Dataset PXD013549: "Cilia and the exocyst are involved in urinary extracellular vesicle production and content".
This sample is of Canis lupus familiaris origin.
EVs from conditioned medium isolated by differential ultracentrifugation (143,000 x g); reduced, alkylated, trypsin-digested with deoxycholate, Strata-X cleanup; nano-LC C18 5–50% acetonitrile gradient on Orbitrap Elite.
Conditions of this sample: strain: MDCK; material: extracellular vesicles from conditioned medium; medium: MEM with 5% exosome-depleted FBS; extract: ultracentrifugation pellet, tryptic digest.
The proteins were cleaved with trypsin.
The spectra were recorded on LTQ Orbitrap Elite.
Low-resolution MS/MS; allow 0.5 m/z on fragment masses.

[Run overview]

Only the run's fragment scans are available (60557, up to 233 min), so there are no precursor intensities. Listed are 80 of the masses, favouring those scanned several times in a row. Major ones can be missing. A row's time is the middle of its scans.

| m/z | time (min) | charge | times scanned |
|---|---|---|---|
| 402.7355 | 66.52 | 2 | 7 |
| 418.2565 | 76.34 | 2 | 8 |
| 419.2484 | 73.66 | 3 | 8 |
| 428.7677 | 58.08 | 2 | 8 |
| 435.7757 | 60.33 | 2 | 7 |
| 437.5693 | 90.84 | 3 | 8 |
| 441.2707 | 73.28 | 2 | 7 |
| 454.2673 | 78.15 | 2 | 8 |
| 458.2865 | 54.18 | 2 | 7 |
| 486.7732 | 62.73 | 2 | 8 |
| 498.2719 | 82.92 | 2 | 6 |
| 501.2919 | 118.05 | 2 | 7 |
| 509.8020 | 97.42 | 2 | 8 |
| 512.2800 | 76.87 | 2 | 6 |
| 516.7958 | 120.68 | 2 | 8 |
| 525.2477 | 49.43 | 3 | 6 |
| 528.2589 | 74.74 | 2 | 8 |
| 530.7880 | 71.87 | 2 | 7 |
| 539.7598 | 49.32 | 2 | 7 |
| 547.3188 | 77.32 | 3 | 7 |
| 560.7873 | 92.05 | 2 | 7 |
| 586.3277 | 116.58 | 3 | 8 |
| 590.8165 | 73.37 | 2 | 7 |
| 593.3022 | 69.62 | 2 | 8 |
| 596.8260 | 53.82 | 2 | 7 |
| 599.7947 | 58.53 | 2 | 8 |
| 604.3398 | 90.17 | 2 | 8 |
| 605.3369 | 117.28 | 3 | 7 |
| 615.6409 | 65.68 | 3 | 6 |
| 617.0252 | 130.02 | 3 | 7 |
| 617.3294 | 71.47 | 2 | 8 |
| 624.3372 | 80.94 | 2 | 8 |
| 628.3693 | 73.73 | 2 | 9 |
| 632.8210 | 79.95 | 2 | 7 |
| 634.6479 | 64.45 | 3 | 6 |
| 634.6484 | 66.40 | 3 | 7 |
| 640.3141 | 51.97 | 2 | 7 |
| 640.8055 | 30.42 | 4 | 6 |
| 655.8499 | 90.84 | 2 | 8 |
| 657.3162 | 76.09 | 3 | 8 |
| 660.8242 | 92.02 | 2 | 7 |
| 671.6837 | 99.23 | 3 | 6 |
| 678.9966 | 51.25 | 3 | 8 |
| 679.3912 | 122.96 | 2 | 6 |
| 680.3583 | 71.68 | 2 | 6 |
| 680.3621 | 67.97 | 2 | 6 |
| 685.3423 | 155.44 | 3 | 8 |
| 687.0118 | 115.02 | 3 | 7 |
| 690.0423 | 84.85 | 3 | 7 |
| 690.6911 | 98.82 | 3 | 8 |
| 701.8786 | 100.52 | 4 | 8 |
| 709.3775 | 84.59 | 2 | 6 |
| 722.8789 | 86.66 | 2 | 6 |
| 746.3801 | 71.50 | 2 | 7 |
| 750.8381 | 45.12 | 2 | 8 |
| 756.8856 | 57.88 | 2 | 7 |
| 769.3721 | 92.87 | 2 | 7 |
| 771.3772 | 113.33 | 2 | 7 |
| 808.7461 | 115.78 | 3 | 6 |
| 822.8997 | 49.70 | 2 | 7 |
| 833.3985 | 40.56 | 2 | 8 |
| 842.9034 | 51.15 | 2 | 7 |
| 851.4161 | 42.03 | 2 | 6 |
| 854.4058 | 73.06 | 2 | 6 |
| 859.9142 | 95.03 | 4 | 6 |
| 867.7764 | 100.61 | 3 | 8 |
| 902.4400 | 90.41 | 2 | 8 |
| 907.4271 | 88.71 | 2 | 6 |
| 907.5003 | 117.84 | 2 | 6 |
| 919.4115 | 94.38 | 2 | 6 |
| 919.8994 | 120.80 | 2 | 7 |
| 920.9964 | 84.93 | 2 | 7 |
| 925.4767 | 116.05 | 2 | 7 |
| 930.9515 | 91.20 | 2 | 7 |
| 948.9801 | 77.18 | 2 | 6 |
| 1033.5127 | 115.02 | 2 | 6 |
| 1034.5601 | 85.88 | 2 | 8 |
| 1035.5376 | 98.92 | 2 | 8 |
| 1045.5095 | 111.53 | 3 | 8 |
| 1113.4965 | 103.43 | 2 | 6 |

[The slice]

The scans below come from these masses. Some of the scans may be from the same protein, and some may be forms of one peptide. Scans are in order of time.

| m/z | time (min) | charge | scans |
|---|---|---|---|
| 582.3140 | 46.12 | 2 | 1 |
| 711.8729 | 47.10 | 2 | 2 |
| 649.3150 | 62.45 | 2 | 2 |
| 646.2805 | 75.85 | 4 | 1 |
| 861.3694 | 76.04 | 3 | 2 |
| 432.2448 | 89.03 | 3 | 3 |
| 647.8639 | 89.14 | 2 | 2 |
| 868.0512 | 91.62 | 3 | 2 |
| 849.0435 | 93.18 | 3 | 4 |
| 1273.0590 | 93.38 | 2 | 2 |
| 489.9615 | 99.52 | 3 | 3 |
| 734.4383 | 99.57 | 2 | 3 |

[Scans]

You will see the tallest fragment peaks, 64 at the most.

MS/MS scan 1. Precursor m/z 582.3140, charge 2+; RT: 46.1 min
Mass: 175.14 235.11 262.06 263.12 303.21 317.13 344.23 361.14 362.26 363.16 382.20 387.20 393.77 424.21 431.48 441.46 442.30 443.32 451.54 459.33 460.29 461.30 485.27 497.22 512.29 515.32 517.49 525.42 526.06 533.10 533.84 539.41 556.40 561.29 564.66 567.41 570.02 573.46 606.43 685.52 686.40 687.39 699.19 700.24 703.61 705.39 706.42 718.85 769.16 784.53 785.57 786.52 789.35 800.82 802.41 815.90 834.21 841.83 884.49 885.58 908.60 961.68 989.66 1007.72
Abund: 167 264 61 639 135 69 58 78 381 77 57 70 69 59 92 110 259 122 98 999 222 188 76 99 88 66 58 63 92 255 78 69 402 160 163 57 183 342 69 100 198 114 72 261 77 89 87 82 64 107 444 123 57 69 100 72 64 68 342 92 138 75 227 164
Assignments: 175.14 y_1, 459.33 y_3, 802.41 y_6, 451.54 y_7++, 533.10 y_8++, 263.12 b_2, 362.26 b_3, 705.39 b_6, 989.66 b_8, 686.40 y_5-NH3, 884.49 y_7-NH3, 344.23 b_3-H2O, 235.11 a_2, 442.30 y_3-NH3 or y_7-H2O++, 573.46 precursor-H2O++, 363.16 b_3 iso1, 460.29 y_3 iso1, 885.58 y_7-NH3 iso1
Proposed peptide: VYVVEDQRR
Match confidence: 0.99
Source protein: Cysteine-rich and transmembrane domain-containing protein 1 (A0A8C0M9I3)

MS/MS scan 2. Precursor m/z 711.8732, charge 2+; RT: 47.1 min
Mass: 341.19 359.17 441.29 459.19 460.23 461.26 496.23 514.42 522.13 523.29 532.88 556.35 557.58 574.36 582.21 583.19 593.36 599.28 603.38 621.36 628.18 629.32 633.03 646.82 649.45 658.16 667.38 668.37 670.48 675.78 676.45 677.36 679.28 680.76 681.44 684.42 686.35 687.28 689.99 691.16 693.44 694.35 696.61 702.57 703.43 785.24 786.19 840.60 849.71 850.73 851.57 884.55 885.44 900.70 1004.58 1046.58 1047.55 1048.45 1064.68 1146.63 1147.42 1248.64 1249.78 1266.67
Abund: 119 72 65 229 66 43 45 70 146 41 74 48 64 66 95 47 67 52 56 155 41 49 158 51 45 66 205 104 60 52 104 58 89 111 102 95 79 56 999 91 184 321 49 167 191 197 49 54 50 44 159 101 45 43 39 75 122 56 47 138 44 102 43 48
Against scan 1, the neutral mass is about 259.12 Da heavier. Recurring here: that scan's y_3 and y_8++. Moved by the same mass: scan 1's b_2 to 522.13 (b_4 here), b_3 to 621.36 (b_5 here), b_8 to 1248.64 (b_10 here).
Assignments: 459.19 y_3, 574.36 y_4, 532.88 y_8++, 582.21 y_9++, 633.03 y_10++, 359.17 b_3, 522.13 b_4, 621.36 b_5, 1248.64 b_10, 441.29 y_3-H2O, 556.35 y_4-H2O, 686.35 y_5-NH3, 884.55 y_7-NH3, 1046.58 y_8-H2O, 1047.55 y_8-NH3, 1146.63 y_9-NH3, 341.19 b_3-H2O, 603.38 b_5-H2O, 593.36 a_5, 460.23 y_3 iso1, 523.29 b_4 iso1, 885.44 y_7-NH3 iso1, 1048.45 y_8-NH3 iso1, 1249.78 b_10 iso1
Proposed peptide: (cam)-TTVYVVEDQRR
Match confidence: 0.90
Source protein: Cysteine-rich and transmembrane domain-containing protein 1 (A0A8C0M9I3)

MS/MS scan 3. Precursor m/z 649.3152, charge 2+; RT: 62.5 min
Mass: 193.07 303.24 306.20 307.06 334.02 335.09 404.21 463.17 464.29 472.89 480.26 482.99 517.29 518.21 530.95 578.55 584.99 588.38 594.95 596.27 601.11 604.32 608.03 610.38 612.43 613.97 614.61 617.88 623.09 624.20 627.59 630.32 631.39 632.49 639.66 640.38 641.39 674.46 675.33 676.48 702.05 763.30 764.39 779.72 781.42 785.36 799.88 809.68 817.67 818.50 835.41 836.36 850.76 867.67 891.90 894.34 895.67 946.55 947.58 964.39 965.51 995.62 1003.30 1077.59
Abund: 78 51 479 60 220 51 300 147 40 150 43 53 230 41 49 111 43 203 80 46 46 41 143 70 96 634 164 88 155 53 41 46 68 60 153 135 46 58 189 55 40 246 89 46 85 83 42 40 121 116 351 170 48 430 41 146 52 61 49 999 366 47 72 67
Assignments: nothing assigned
Proposed peptide: unassigned

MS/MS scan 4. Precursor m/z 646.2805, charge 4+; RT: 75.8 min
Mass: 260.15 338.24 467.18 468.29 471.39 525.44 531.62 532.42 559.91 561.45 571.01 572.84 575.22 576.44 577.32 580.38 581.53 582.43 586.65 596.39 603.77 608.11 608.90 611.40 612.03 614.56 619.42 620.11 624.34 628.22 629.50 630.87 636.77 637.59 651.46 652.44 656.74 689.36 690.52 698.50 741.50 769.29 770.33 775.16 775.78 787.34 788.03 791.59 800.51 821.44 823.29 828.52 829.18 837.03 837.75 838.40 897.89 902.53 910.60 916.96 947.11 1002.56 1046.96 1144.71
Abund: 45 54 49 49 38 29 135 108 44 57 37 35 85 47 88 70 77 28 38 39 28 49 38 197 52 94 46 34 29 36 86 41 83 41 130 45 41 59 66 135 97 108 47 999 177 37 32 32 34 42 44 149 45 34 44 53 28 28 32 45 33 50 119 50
Assignments: 338.24 y_2, 580.38 y_4, 651.46 y_5, 910.60 y_7, 947.11 y_15++, 1046.96 y_17++, 698.50 y_17+++, 741.50 y_18+++, 775.16 y_19+++, 260.15 b_2, 561.45 b_5, 690.52 b_6, 837.03 b_14++, 916.96 b_15++, 652.44 y_5 iso1
Proposed peptide: VC(cam)TEAEFAC(cam)HSHNEC(cam)VALEYR
Match confidence: 0.99
Source protein: Basement membrane-specific heparan sulfate proteoglycan core protein (HSPG2, A0A8C0M575)

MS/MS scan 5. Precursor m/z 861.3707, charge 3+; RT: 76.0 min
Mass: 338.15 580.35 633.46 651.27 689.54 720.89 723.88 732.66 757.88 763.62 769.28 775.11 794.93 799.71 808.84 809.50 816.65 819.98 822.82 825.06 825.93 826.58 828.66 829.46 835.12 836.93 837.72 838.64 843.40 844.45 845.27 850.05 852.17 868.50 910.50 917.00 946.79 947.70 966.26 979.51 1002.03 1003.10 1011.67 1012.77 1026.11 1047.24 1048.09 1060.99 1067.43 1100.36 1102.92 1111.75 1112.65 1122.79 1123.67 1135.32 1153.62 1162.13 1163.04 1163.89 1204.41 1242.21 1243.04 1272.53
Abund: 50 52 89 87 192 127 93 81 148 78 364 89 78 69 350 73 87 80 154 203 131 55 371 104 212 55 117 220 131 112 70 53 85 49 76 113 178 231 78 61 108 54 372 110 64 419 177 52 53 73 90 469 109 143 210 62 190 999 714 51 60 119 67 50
Same neutral mass as scan 4, at another charge and at about the same time. The peaks in common include that scan's b_15++, y_2, y_4, y_5, y_7, y_15++, y_17++ and y_19+++.
Assignments: 338.15 y_2, 580.35 y_4, 651.27 y_5, 910.50 y_7, 1153.62 y_9, 689.54 y_11++, 757.88 y_12++, 837.72 y_13++, 946.79 y_15++, 1011.67 y_16++, 1047.24 y_17++, 1111.75 y_18++, 1162.13 y_19++, 775.11 y_19+++, 1242.21 y_20++, 828.66 y_20+++, 836.93 b_14++, 917.00 b_15++, 966.26 b_16++, 1002.03 b_17++, 1122.79 b_19++, 1204.41 b_20++, 1272.53 y_10-H2O
Proposed peptide: VC(cam)TEAEFAC(cam)HSHNEC(cam)VALEYR
Match confidence: 0.99
Source protein: Basement membrane-specific heparan sulfate proteoglycan core protein (HSPG2, A0A8C0M575)

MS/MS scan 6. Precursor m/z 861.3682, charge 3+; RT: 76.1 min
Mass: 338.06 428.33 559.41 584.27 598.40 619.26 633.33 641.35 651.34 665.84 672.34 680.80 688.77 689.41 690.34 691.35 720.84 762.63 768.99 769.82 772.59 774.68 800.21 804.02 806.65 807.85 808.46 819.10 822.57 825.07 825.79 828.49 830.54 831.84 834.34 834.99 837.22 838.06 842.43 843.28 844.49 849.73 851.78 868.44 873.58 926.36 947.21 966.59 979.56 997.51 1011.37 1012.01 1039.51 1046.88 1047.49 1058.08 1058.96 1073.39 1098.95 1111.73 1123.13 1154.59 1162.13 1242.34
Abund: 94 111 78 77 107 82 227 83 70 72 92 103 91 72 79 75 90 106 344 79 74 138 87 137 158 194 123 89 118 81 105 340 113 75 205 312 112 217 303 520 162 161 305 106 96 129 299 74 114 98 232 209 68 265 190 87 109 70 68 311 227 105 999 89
The same precursor as scan 5 and at about the same time. The peaks in common include that scan's y_11++, y_13++, y_15++, y_16++, y_17++, y_18++, y_19++ and y_20++.
Assignments: 338.06 y_2, 651.34 y_5, 1039.51 y_8, 689.41 y_11++, 838.06 y_13++, 873.58 y_14++, 947.21 y_15++, 1011.37 y_16++, 1046.88 y_17++, 1111.73 y_18++, 1162.13 y_19++, 1242.34 y_20++, 690.34 b_6, 772.59 b_13++, 966.59 b_16++, 1123.13 b_19++, 633.33 y_5-H2O, 672.34 b_6-H2O, 837.22 b_7 or b_14++
Proposed peptide: VC(cam)TEAEFAC(cam)HSHNEC(cam)VALEYR
Match confidence: 0.99
Source protein: Basement membrane-specific heparan sulfate proteoglycan core protein (HSPG2, A0A8C0M575)

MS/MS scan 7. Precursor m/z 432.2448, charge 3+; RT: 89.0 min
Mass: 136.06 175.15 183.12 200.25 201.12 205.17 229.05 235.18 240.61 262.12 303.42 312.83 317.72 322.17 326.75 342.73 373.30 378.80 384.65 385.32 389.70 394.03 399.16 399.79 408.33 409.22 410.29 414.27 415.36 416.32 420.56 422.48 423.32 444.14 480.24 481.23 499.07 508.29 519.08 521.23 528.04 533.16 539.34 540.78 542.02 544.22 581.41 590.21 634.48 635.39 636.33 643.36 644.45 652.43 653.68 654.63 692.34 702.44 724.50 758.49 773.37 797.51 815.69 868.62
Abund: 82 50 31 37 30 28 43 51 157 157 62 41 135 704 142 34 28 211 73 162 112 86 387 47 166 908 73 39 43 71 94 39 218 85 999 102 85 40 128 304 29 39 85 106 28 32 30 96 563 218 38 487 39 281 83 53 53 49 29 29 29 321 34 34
Assignments: 175.15 y_1, 262.12 y_2, 409.22 y_3, 205.17 y_3++, 480.24 y_4, 240.61 y_4++, 643.36 y_5, 322.17 y_5++, 378.80 y_6++, 414.27 y_7++, 539.34 b_5, 652.43 b_6, 326.75 b_6++, 408.33 b_7++, 444.14 b_8++, 317.72 b_6-H2O++, 399.16 b_7-H2O++, 136.06 imm Y, 410.29 y_3 iso1, 481.23 y_4 iso1, 644.45 y_5 iso1
Proposed peptide: EKPLALYAFSR
Match confidence: 0.99
Source protein: aldehyde dehydrogenase [NAD(P)(+)] (ALDH3B1, A0A8I3N6Z5)

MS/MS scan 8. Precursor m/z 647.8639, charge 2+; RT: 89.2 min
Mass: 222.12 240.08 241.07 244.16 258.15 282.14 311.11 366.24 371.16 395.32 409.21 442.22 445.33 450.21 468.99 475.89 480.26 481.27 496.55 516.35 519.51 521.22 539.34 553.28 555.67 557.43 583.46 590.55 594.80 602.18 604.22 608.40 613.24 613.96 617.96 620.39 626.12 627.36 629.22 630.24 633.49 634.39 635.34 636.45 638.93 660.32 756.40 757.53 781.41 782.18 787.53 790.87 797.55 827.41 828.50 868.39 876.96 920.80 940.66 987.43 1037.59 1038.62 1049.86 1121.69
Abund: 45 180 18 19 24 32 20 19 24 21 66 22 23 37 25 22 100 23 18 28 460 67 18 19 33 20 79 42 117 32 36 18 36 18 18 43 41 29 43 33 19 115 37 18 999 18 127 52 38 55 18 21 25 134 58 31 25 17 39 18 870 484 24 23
Same neutral mass as scan 7, at another charge and at about the same time. Shared peaks include that scan's b_5, y_3 and y_4.
Assignments: 409.21 y_3, 480.26 y_4, 756.40 y_6, 827.41 y_7, 940.66 y_8, 1037.59 y_9, 519.51 y_9++, 583.46 y_10++, 258.15 b_2, 539.34 b_5, 240.08 b_2-H2O, 450.21 b_4-H2O, 521.22 b_5-H2O, 634.39 b_6-H2O, 797.55 b_7-H2O, 638.93 precursor-H2O++, 481.27 y_4 iso1, 757.53 y_6 iso1, 828.50 y_7 iso1, 1038.62 y_9 iso1
Proposed peptide: EKPLALYAFSR
Match confidence: 0.99
Source protein: aldehyde dehydrogenase [NAD(P)(+)] (ALDH3B1, A0A8I3N6Z5)

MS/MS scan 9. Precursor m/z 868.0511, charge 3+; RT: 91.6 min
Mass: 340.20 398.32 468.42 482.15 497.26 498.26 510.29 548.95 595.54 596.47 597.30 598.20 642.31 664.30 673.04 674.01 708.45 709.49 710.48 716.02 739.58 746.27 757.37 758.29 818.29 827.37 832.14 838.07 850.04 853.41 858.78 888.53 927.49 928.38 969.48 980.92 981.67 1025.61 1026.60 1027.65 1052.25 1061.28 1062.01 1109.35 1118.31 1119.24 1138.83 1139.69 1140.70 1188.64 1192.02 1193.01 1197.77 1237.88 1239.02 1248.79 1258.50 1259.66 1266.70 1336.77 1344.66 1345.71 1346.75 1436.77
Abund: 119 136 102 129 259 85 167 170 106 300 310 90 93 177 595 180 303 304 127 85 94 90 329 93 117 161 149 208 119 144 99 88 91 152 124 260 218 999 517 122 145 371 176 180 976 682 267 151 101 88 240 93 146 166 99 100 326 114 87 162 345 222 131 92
Assignments: 510.29 y_4, 597.30 y_5, 757.37 y_6, 969.48 y_8, 1344.66 y_11, 673.04 y_11++, 708.45 y_12++, 838.07 y_14++, 888.53 y_15++, 980.92 y_17++, 1061.28 y_18++, 1118.31 y_19++, 1192.02 y_20++, 482.15 b_3, 642.31 b_4, 827.37 b_6, 928.38 b_7, 1258.50 b_10, 853.41 y_7-NH3, 340.20 a_2, 598.20 y_5 iso1, 758.29 y_6 iso1, 1259.66 b_10 iso1, 1345.71 y_11 iso1
Proposed peptide: (cam)-YFNC(cam)GQTC(cam)VAPDYVLC(cam)SPHTR
Match confidence: 0.90
Source protein: aldehyde dehydrogenase [NAD(P)(+)] (ALDH3B1, A0A8I3N6Z5)

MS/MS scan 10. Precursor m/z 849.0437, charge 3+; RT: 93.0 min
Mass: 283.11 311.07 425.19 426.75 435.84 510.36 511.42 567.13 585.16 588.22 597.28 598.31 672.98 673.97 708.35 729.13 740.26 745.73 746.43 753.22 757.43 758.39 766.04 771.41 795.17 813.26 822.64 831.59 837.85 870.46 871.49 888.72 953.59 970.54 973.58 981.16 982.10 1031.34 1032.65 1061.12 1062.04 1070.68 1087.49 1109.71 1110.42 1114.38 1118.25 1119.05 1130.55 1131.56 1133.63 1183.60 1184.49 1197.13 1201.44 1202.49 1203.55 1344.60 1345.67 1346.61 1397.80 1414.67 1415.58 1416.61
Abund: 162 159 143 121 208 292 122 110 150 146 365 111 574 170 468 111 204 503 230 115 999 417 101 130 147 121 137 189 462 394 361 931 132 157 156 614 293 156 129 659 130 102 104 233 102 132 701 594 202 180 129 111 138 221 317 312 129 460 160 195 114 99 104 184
Compared with scan 9, this peptide measures about 57.02 Da lighter. The peaks in common include scan 9's y_11, y_11++, y_12++, y_14++, y_15++, y_17++, y_18++ and y_19++. Moved by the same mass: scan 9's b_3 to 425.19, b_4 to 585.16, b_10 to 1201.44.
Assignments: 510.36 y_4, 597.28 y_5, 757.43 y_6, 870.46 y_7, 435.84 y_7++, 1344.60 y_11, 672.98 y_11++, 1415.58 y_12, 708.35 y_12++, 837.85 y_14++, 888.72 y_15++, 981.16 y_17++, 1061.12 y_18++, 1118.25 y_19++, 745.73 y_19+++, 311.07 b_2, 425.19 b_3, 585.16 b_4, 1031.34 b_8, 1130.55 b_9, 1201.44 b_10, 753.22 b_6-NH3, 283.11 a_2, 567.13 y_9++ or b_4-H2O, 511.42 y_4 iso1, 598.31 y_5 iso1, 758.39 y_6 iso1, 1131.56 b_9 iso1, 1345.67 y_11 iso1
Proposed peptide: YFNC(cam)GQTC(cam)VAPDYVLC(cam)SPHTR
Match confidence: 0.99
Source protein: aldehyde dehydrogenase [NAD(P)(+)] (ALDH3B1, A0A8I3N6Z5)

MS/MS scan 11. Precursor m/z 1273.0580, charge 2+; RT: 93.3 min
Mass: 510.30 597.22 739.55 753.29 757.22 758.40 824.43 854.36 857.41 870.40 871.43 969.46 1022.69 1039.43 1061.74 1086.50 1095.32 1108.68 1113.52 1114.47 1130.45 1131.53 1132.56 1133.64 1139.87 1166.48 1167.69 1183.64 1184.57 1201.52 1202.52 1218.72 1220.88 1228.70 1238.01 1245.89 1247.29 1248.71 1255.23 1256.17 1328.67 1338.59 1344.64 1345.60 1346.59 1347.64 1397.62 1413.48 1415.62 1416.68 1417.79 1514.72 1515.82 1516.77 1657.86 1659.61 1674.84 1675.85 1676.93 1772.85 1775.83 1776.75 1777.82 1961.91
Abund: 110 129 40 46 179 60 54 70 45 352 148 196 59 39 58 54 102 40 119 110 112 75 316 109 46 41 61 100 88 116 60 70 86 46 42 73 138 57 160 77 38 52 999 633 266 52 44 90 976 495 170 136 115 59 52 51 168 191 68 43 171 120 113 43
Same neutral mass as scan 10, at another charge and at about the same time. Recurring here: that scan's b_9, b_10, y_4, y_5, y_6, y_7, y_11 and y_12.
Assignments: 510.30 y_4, 597.22 y_5, 757.22 y_6, 870.40 y_7, 969.46 y_8, 1132.56 y_9, 1344.64 y_11, 1415.62 y_12, 1514.72 y_13, 1674.84 y_14, 1775.83 y_15, 1130.45 b_9, 1201.52 b_10, 1413.48 b_12, 1675.85 b_14, 1397.62 y_12-H2O, 753.29 b_6-NH3, 854.36 b_7-NH3, 1113.52 b_9-NH3, 758.40 y_6 iso1, 1131.53 b_9 iso1, 1133.64 y_9 iso1, 1202.52 b_10 iso1, 1345.60 y_11 iso1, 1416.68 y_12 iso1, 1515.82 y_13 iso1, 1676.93 b_14 iso1, 1776.75 y_15 iso1
Proposed peptide: YFNC(cam)GQTC(cam)VAPDYVLC(cam)SPHTR
Match confidence: 0.99
Source protein: aldehyde dehydrogenase [NAD(P)(+)] (ALDH3B1, A0A8I3N6Z5)

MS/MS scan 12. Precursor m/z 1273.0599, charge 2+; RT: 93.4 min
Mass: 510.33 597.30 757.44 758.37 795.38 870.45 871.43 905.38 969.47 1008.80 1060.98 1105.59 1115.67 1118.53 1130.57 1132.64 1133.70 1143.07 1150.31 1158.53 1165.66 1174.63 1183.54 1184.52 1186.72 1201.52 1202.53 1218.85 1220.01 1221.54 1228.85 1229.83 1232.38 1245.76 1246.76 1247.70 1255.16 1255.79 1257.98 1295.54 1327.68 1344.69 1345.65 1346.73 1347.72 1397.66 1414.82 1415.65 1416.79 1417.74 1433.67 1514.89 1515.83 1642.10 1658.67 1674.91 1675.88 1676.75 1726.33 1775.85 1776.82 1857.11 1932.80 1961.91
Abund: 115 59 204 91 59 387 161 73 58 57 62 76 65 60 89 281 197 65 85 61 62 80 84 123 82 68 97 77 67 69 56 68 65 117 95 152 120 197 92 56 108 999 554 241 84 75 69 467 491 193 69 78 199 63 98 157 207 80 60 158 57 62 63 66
The same precursor as scan 11 and at about the same time. Recurring here: that scan's y_7, y_8, y_9, y_11, y_12, y_13, y_14 and y_15.
Assignments: 510.33 y_4, 597.30 y_5, 757.44 y_6, 870.45 y_7, 969.47 y_8, 1132.64 y_9, 1247.70 y_10, 1344.69 y_11, 1415.65 y_12, 1514.89 y_13, 1674.91 y_14, 1775.85 y_15, 1060.98 y_18++, 871.43 b_7, 1130.57 b_9, 1201.52 b_10, 1675.88 b_14, 1115.67 y_9-NH3, 1327.68 y_11-NH3, 1397.66 y_12-H2O, 1183.54 b_10-H2O, 1184.52 b_10-NH3, 1658.67 b_14-NH3, 758.37 y_6 iso1, 1133.70 y_9 iso1, 1345.65 y_11 iso1, 1416.79 y_12 iso1, 1676.75 b_14 iso1, 1776.82 y_15 iso1
Proposed peptide: YFNC(cam)GQTC(cam)VAPDYVLC(cam)SPHTR
Match confidence: 0.99
Source protein: aldehyde dehydrogenase [NAD(P)(+)] (ALDH3B1, A0A8I3N6Z5)

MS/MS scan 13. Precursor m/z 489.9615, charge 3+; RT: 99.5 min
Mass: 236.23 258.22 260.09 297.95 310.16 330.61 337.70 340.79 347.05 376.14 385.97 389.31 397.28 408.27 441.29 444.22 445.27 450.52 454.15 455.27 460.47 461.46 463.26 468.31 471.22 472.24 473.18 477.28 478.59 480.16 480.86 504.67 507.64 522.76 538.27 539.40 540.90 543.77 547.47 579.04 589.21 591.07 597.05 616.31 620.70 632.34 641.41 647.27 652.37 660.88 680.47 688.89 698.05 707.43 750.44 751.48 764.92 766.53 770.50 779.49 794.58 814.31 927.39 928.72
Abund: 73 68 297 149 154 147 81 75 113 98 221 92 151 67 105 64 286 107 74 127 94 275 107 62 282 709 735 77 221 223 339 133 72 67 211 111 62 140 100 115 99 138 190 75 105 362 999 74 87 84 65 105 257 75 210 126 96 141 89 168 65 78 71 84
Assignments: 389.31 y_3, 460.47 y_4, 547.47 y_5, 680.47 b_6, 340.79 b_6++, 397.28 b_7++, 461.46 b_8++, 504.67 b_9++, 597.05 b_11++, 647.27 b_12++
Proposed peptide: ERLLPALQSAITR
Match confidence: 0.98
Source protein: aldehyde dehydrogenase [NAD(P)(+)] (ALDH3B1, A0A8I3N6Z5)

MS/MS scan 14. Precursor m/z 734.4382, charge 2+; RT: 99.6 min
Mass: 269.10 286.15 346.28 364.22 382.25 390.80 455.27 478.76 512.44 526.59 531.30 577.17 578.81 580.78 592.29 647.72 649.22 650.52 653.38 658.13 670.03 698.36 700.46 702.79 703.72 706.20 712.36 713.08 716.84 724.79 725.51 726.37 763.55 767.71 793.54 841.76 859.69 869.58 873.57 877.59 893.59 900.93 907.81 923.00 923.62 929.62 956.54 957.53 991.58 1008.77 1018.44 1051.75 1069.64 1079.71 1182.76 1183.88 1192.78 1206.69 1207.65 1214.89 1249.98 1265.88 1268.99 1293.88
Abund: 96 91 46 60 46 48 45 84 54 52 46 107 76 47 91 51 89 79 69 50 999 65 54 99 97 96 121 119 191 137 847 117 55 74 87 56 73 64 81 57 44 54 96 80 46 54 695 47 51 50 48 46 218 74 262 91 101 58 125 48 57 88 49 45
Assignments: 956.54 y_9, 478.76 y_9++, 1069.64 y_10, 1182.76 y_11, 670.03 y_12++, 286.15 b_2, 512.44 b_4, 793.54 b_7, 1079.71 b_10, 1192.78 b_11, 1293.88 b_12, 269.10 b_2-NH3, 382.25 b_3-NH3, 592.29 b_5-NH3, 991.58 b_9-NH3, 893.59 a_8, 725.51 precursor-H2O++, 957.53 y_9 iso1, 1183.88 y_11 iso1
Proposed peptide: ERLLPALQSAITR
Match confidence: 0.99
Source protein: aldehyde dehydrogenase [NAD(P)(+)] (ALDH3B1, A0A8I3N6Z5)

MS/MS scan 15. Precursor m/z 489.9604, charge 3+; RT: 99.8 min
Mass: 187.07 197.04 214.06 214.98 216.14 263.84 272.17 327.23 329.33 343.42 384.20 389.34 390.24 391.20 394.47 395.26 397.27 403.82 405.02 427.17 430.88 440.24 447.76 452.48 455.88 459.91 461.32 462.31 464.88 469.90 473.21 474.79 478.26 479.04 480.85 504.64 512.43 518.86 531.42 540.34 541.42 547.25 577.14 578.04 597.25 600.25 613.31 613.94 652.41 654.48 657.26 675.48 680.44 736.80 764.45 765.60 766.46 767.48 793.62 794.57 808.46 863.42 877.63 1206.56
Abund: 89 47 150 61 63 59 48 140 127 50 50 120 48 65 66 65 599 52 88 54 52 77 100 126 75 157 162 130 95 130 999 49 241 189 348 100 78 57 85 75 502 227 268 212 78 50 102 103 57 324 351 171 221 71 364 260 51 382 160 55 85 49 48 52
The same precursor as scan 13 and at about the same time. Recurring here: scan 13's b_6, b_7++, b_8++, b_9++, y_3 and y_5.
Assignments: 389.34 y_3, 547.25 y_5, 675.48 y_6, 512.43 b_4, 680.44 b_6, 793.62 b_7, 397.27 b_7++, 461.32 b_8++, 504.64 b_9++, 540.34 b_10++, 329.33 y_6-H2O++, 469.90 y_9-H2O++, 452.48 b_8-H2O++, 531.42 b_10-H2O++, 794.57 b_7 iso1
Proposed peptide: ERLLPALQSAITR
Match confidence: 0.99
Source protein: aldehyde dehydrogenase [NAD(P)(+)] (ALDH3B1, A0A8I3N6Z5)

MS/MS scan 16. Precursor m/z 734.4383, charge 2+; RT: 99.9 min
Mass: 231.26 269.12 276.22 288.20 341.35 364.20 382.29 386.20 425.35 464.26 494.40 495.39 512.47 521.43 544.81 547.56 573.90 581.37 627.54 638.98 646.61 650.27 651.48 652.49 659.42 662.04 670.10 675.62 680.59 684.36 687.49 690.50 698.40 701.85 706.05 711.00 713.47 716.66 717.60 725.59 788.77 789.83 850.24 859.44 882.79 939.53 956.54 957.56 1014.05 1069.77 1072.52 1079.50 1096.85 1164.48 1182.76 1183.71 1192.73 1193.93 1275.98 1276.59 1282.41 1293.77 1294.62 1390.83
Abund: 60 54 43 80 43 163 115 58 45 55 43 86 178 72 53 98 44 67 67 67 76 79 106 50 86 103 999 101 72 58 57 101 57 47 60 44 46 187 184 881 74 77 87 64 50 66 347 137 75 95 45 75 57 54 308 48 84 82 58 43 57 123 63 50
Same precursor as scan 14 and at about the same time. Shared peaks include that scan's b_4, b_10, b_11, b_12, y_9, y_10, y_11 and y_12++.
Assignments: 276.22 y_2, 547.56 y_5, 675.62 y_6, 859.44 y_8, 956.54 y_9, 1069.77 y_10, 1182.76 y_11, 670.10 y_12++, 512.47 b_4, 680.59 b_6, 1079.50 b_10, 1192.73 b_11, 1293.77 b_12, 939.53 y_9-NH3, 269.12 b_2-NH3, 382.29 b_3-NH3, 494.40 b_4-H2O, 495.39 b_4-NH3, 581.37 a_5, 725.59 precursor-H2O++, 957.56 y_9 iso1, 1183.71 y_11 iso1, 1294.62 b_12 iso1
Proposed peptide: ERLLPALQSAITR
Match confidence: 0.99
Source protein: aldehyde dehydrogenase [NAD(P)(+)] (ALDH3B1, A0A8I3N6Z5)

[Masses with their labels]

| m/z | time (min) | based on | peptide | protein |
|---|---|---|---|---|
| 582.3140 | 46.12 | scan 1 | VYVVEDQRR | Cysteine-rich and transmembrane domain-containing protein 1 (A0A8C0M9I3) |
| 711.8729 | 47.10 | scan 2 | (cam)-TTVYVVEDQRR | Cysteine-rich and transmembrane domain-containing protein 1 (A0A8C0M9I3) |
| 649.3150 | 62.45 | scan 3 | unknown | - |
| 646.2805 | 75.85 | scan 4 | VC(cam)TEAEFAC(cam)HSHNEC(cam)VALEYR | HSPG2 |
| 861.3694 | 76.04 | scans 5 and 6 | VC(cam)TEAEFAC(cam)HSHNEC(cam)VALEYR | HSPG2 |
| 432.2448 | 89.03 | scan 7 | EKPLALYAFSR | ALDH3B1 |
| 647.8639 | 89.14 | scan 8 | EKPLALYAFSR | ALDH3B1 |
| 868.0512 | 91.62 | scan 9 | (cam)-YFNC(cam)GQTC(cam)VAPDYVLC(cam)SPHTR | ALDH3B1 |
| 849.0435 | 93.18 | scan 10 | YFNC(cam)GQTC(cam)VAPDYVLC(cam)SPHTR | ALDH3B1 |
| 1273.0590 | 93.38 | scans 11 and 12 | YFNC(cam)GQTC(cam)VAPDYVLC(cam)SPHTR | ALDH3B1 |
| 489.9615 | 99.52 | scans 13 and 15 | ERLLPALQSAITR | ALDH3B1 |
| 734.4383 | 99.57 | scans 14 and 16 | ERLLPALQSAITR | ALDH3B1 |

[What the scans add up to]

- Scans 1 and 2: 2 peptides of Cysteine-rich and transmembrane domain-containing protein 1 (A0A8C0M9I3). These scans cover residues 66-76 of its 102 residues.
- Scans 7, 8, 9, 10, 11, 12, 13, 14, 15 and 16: 3 peptides of aldehyde dehydrogenase [NAD(P)(+)] (ALDH3B1, A0A8I3N6Z5). These scans cover residues 365-398 and 487-497 of its 675 residues.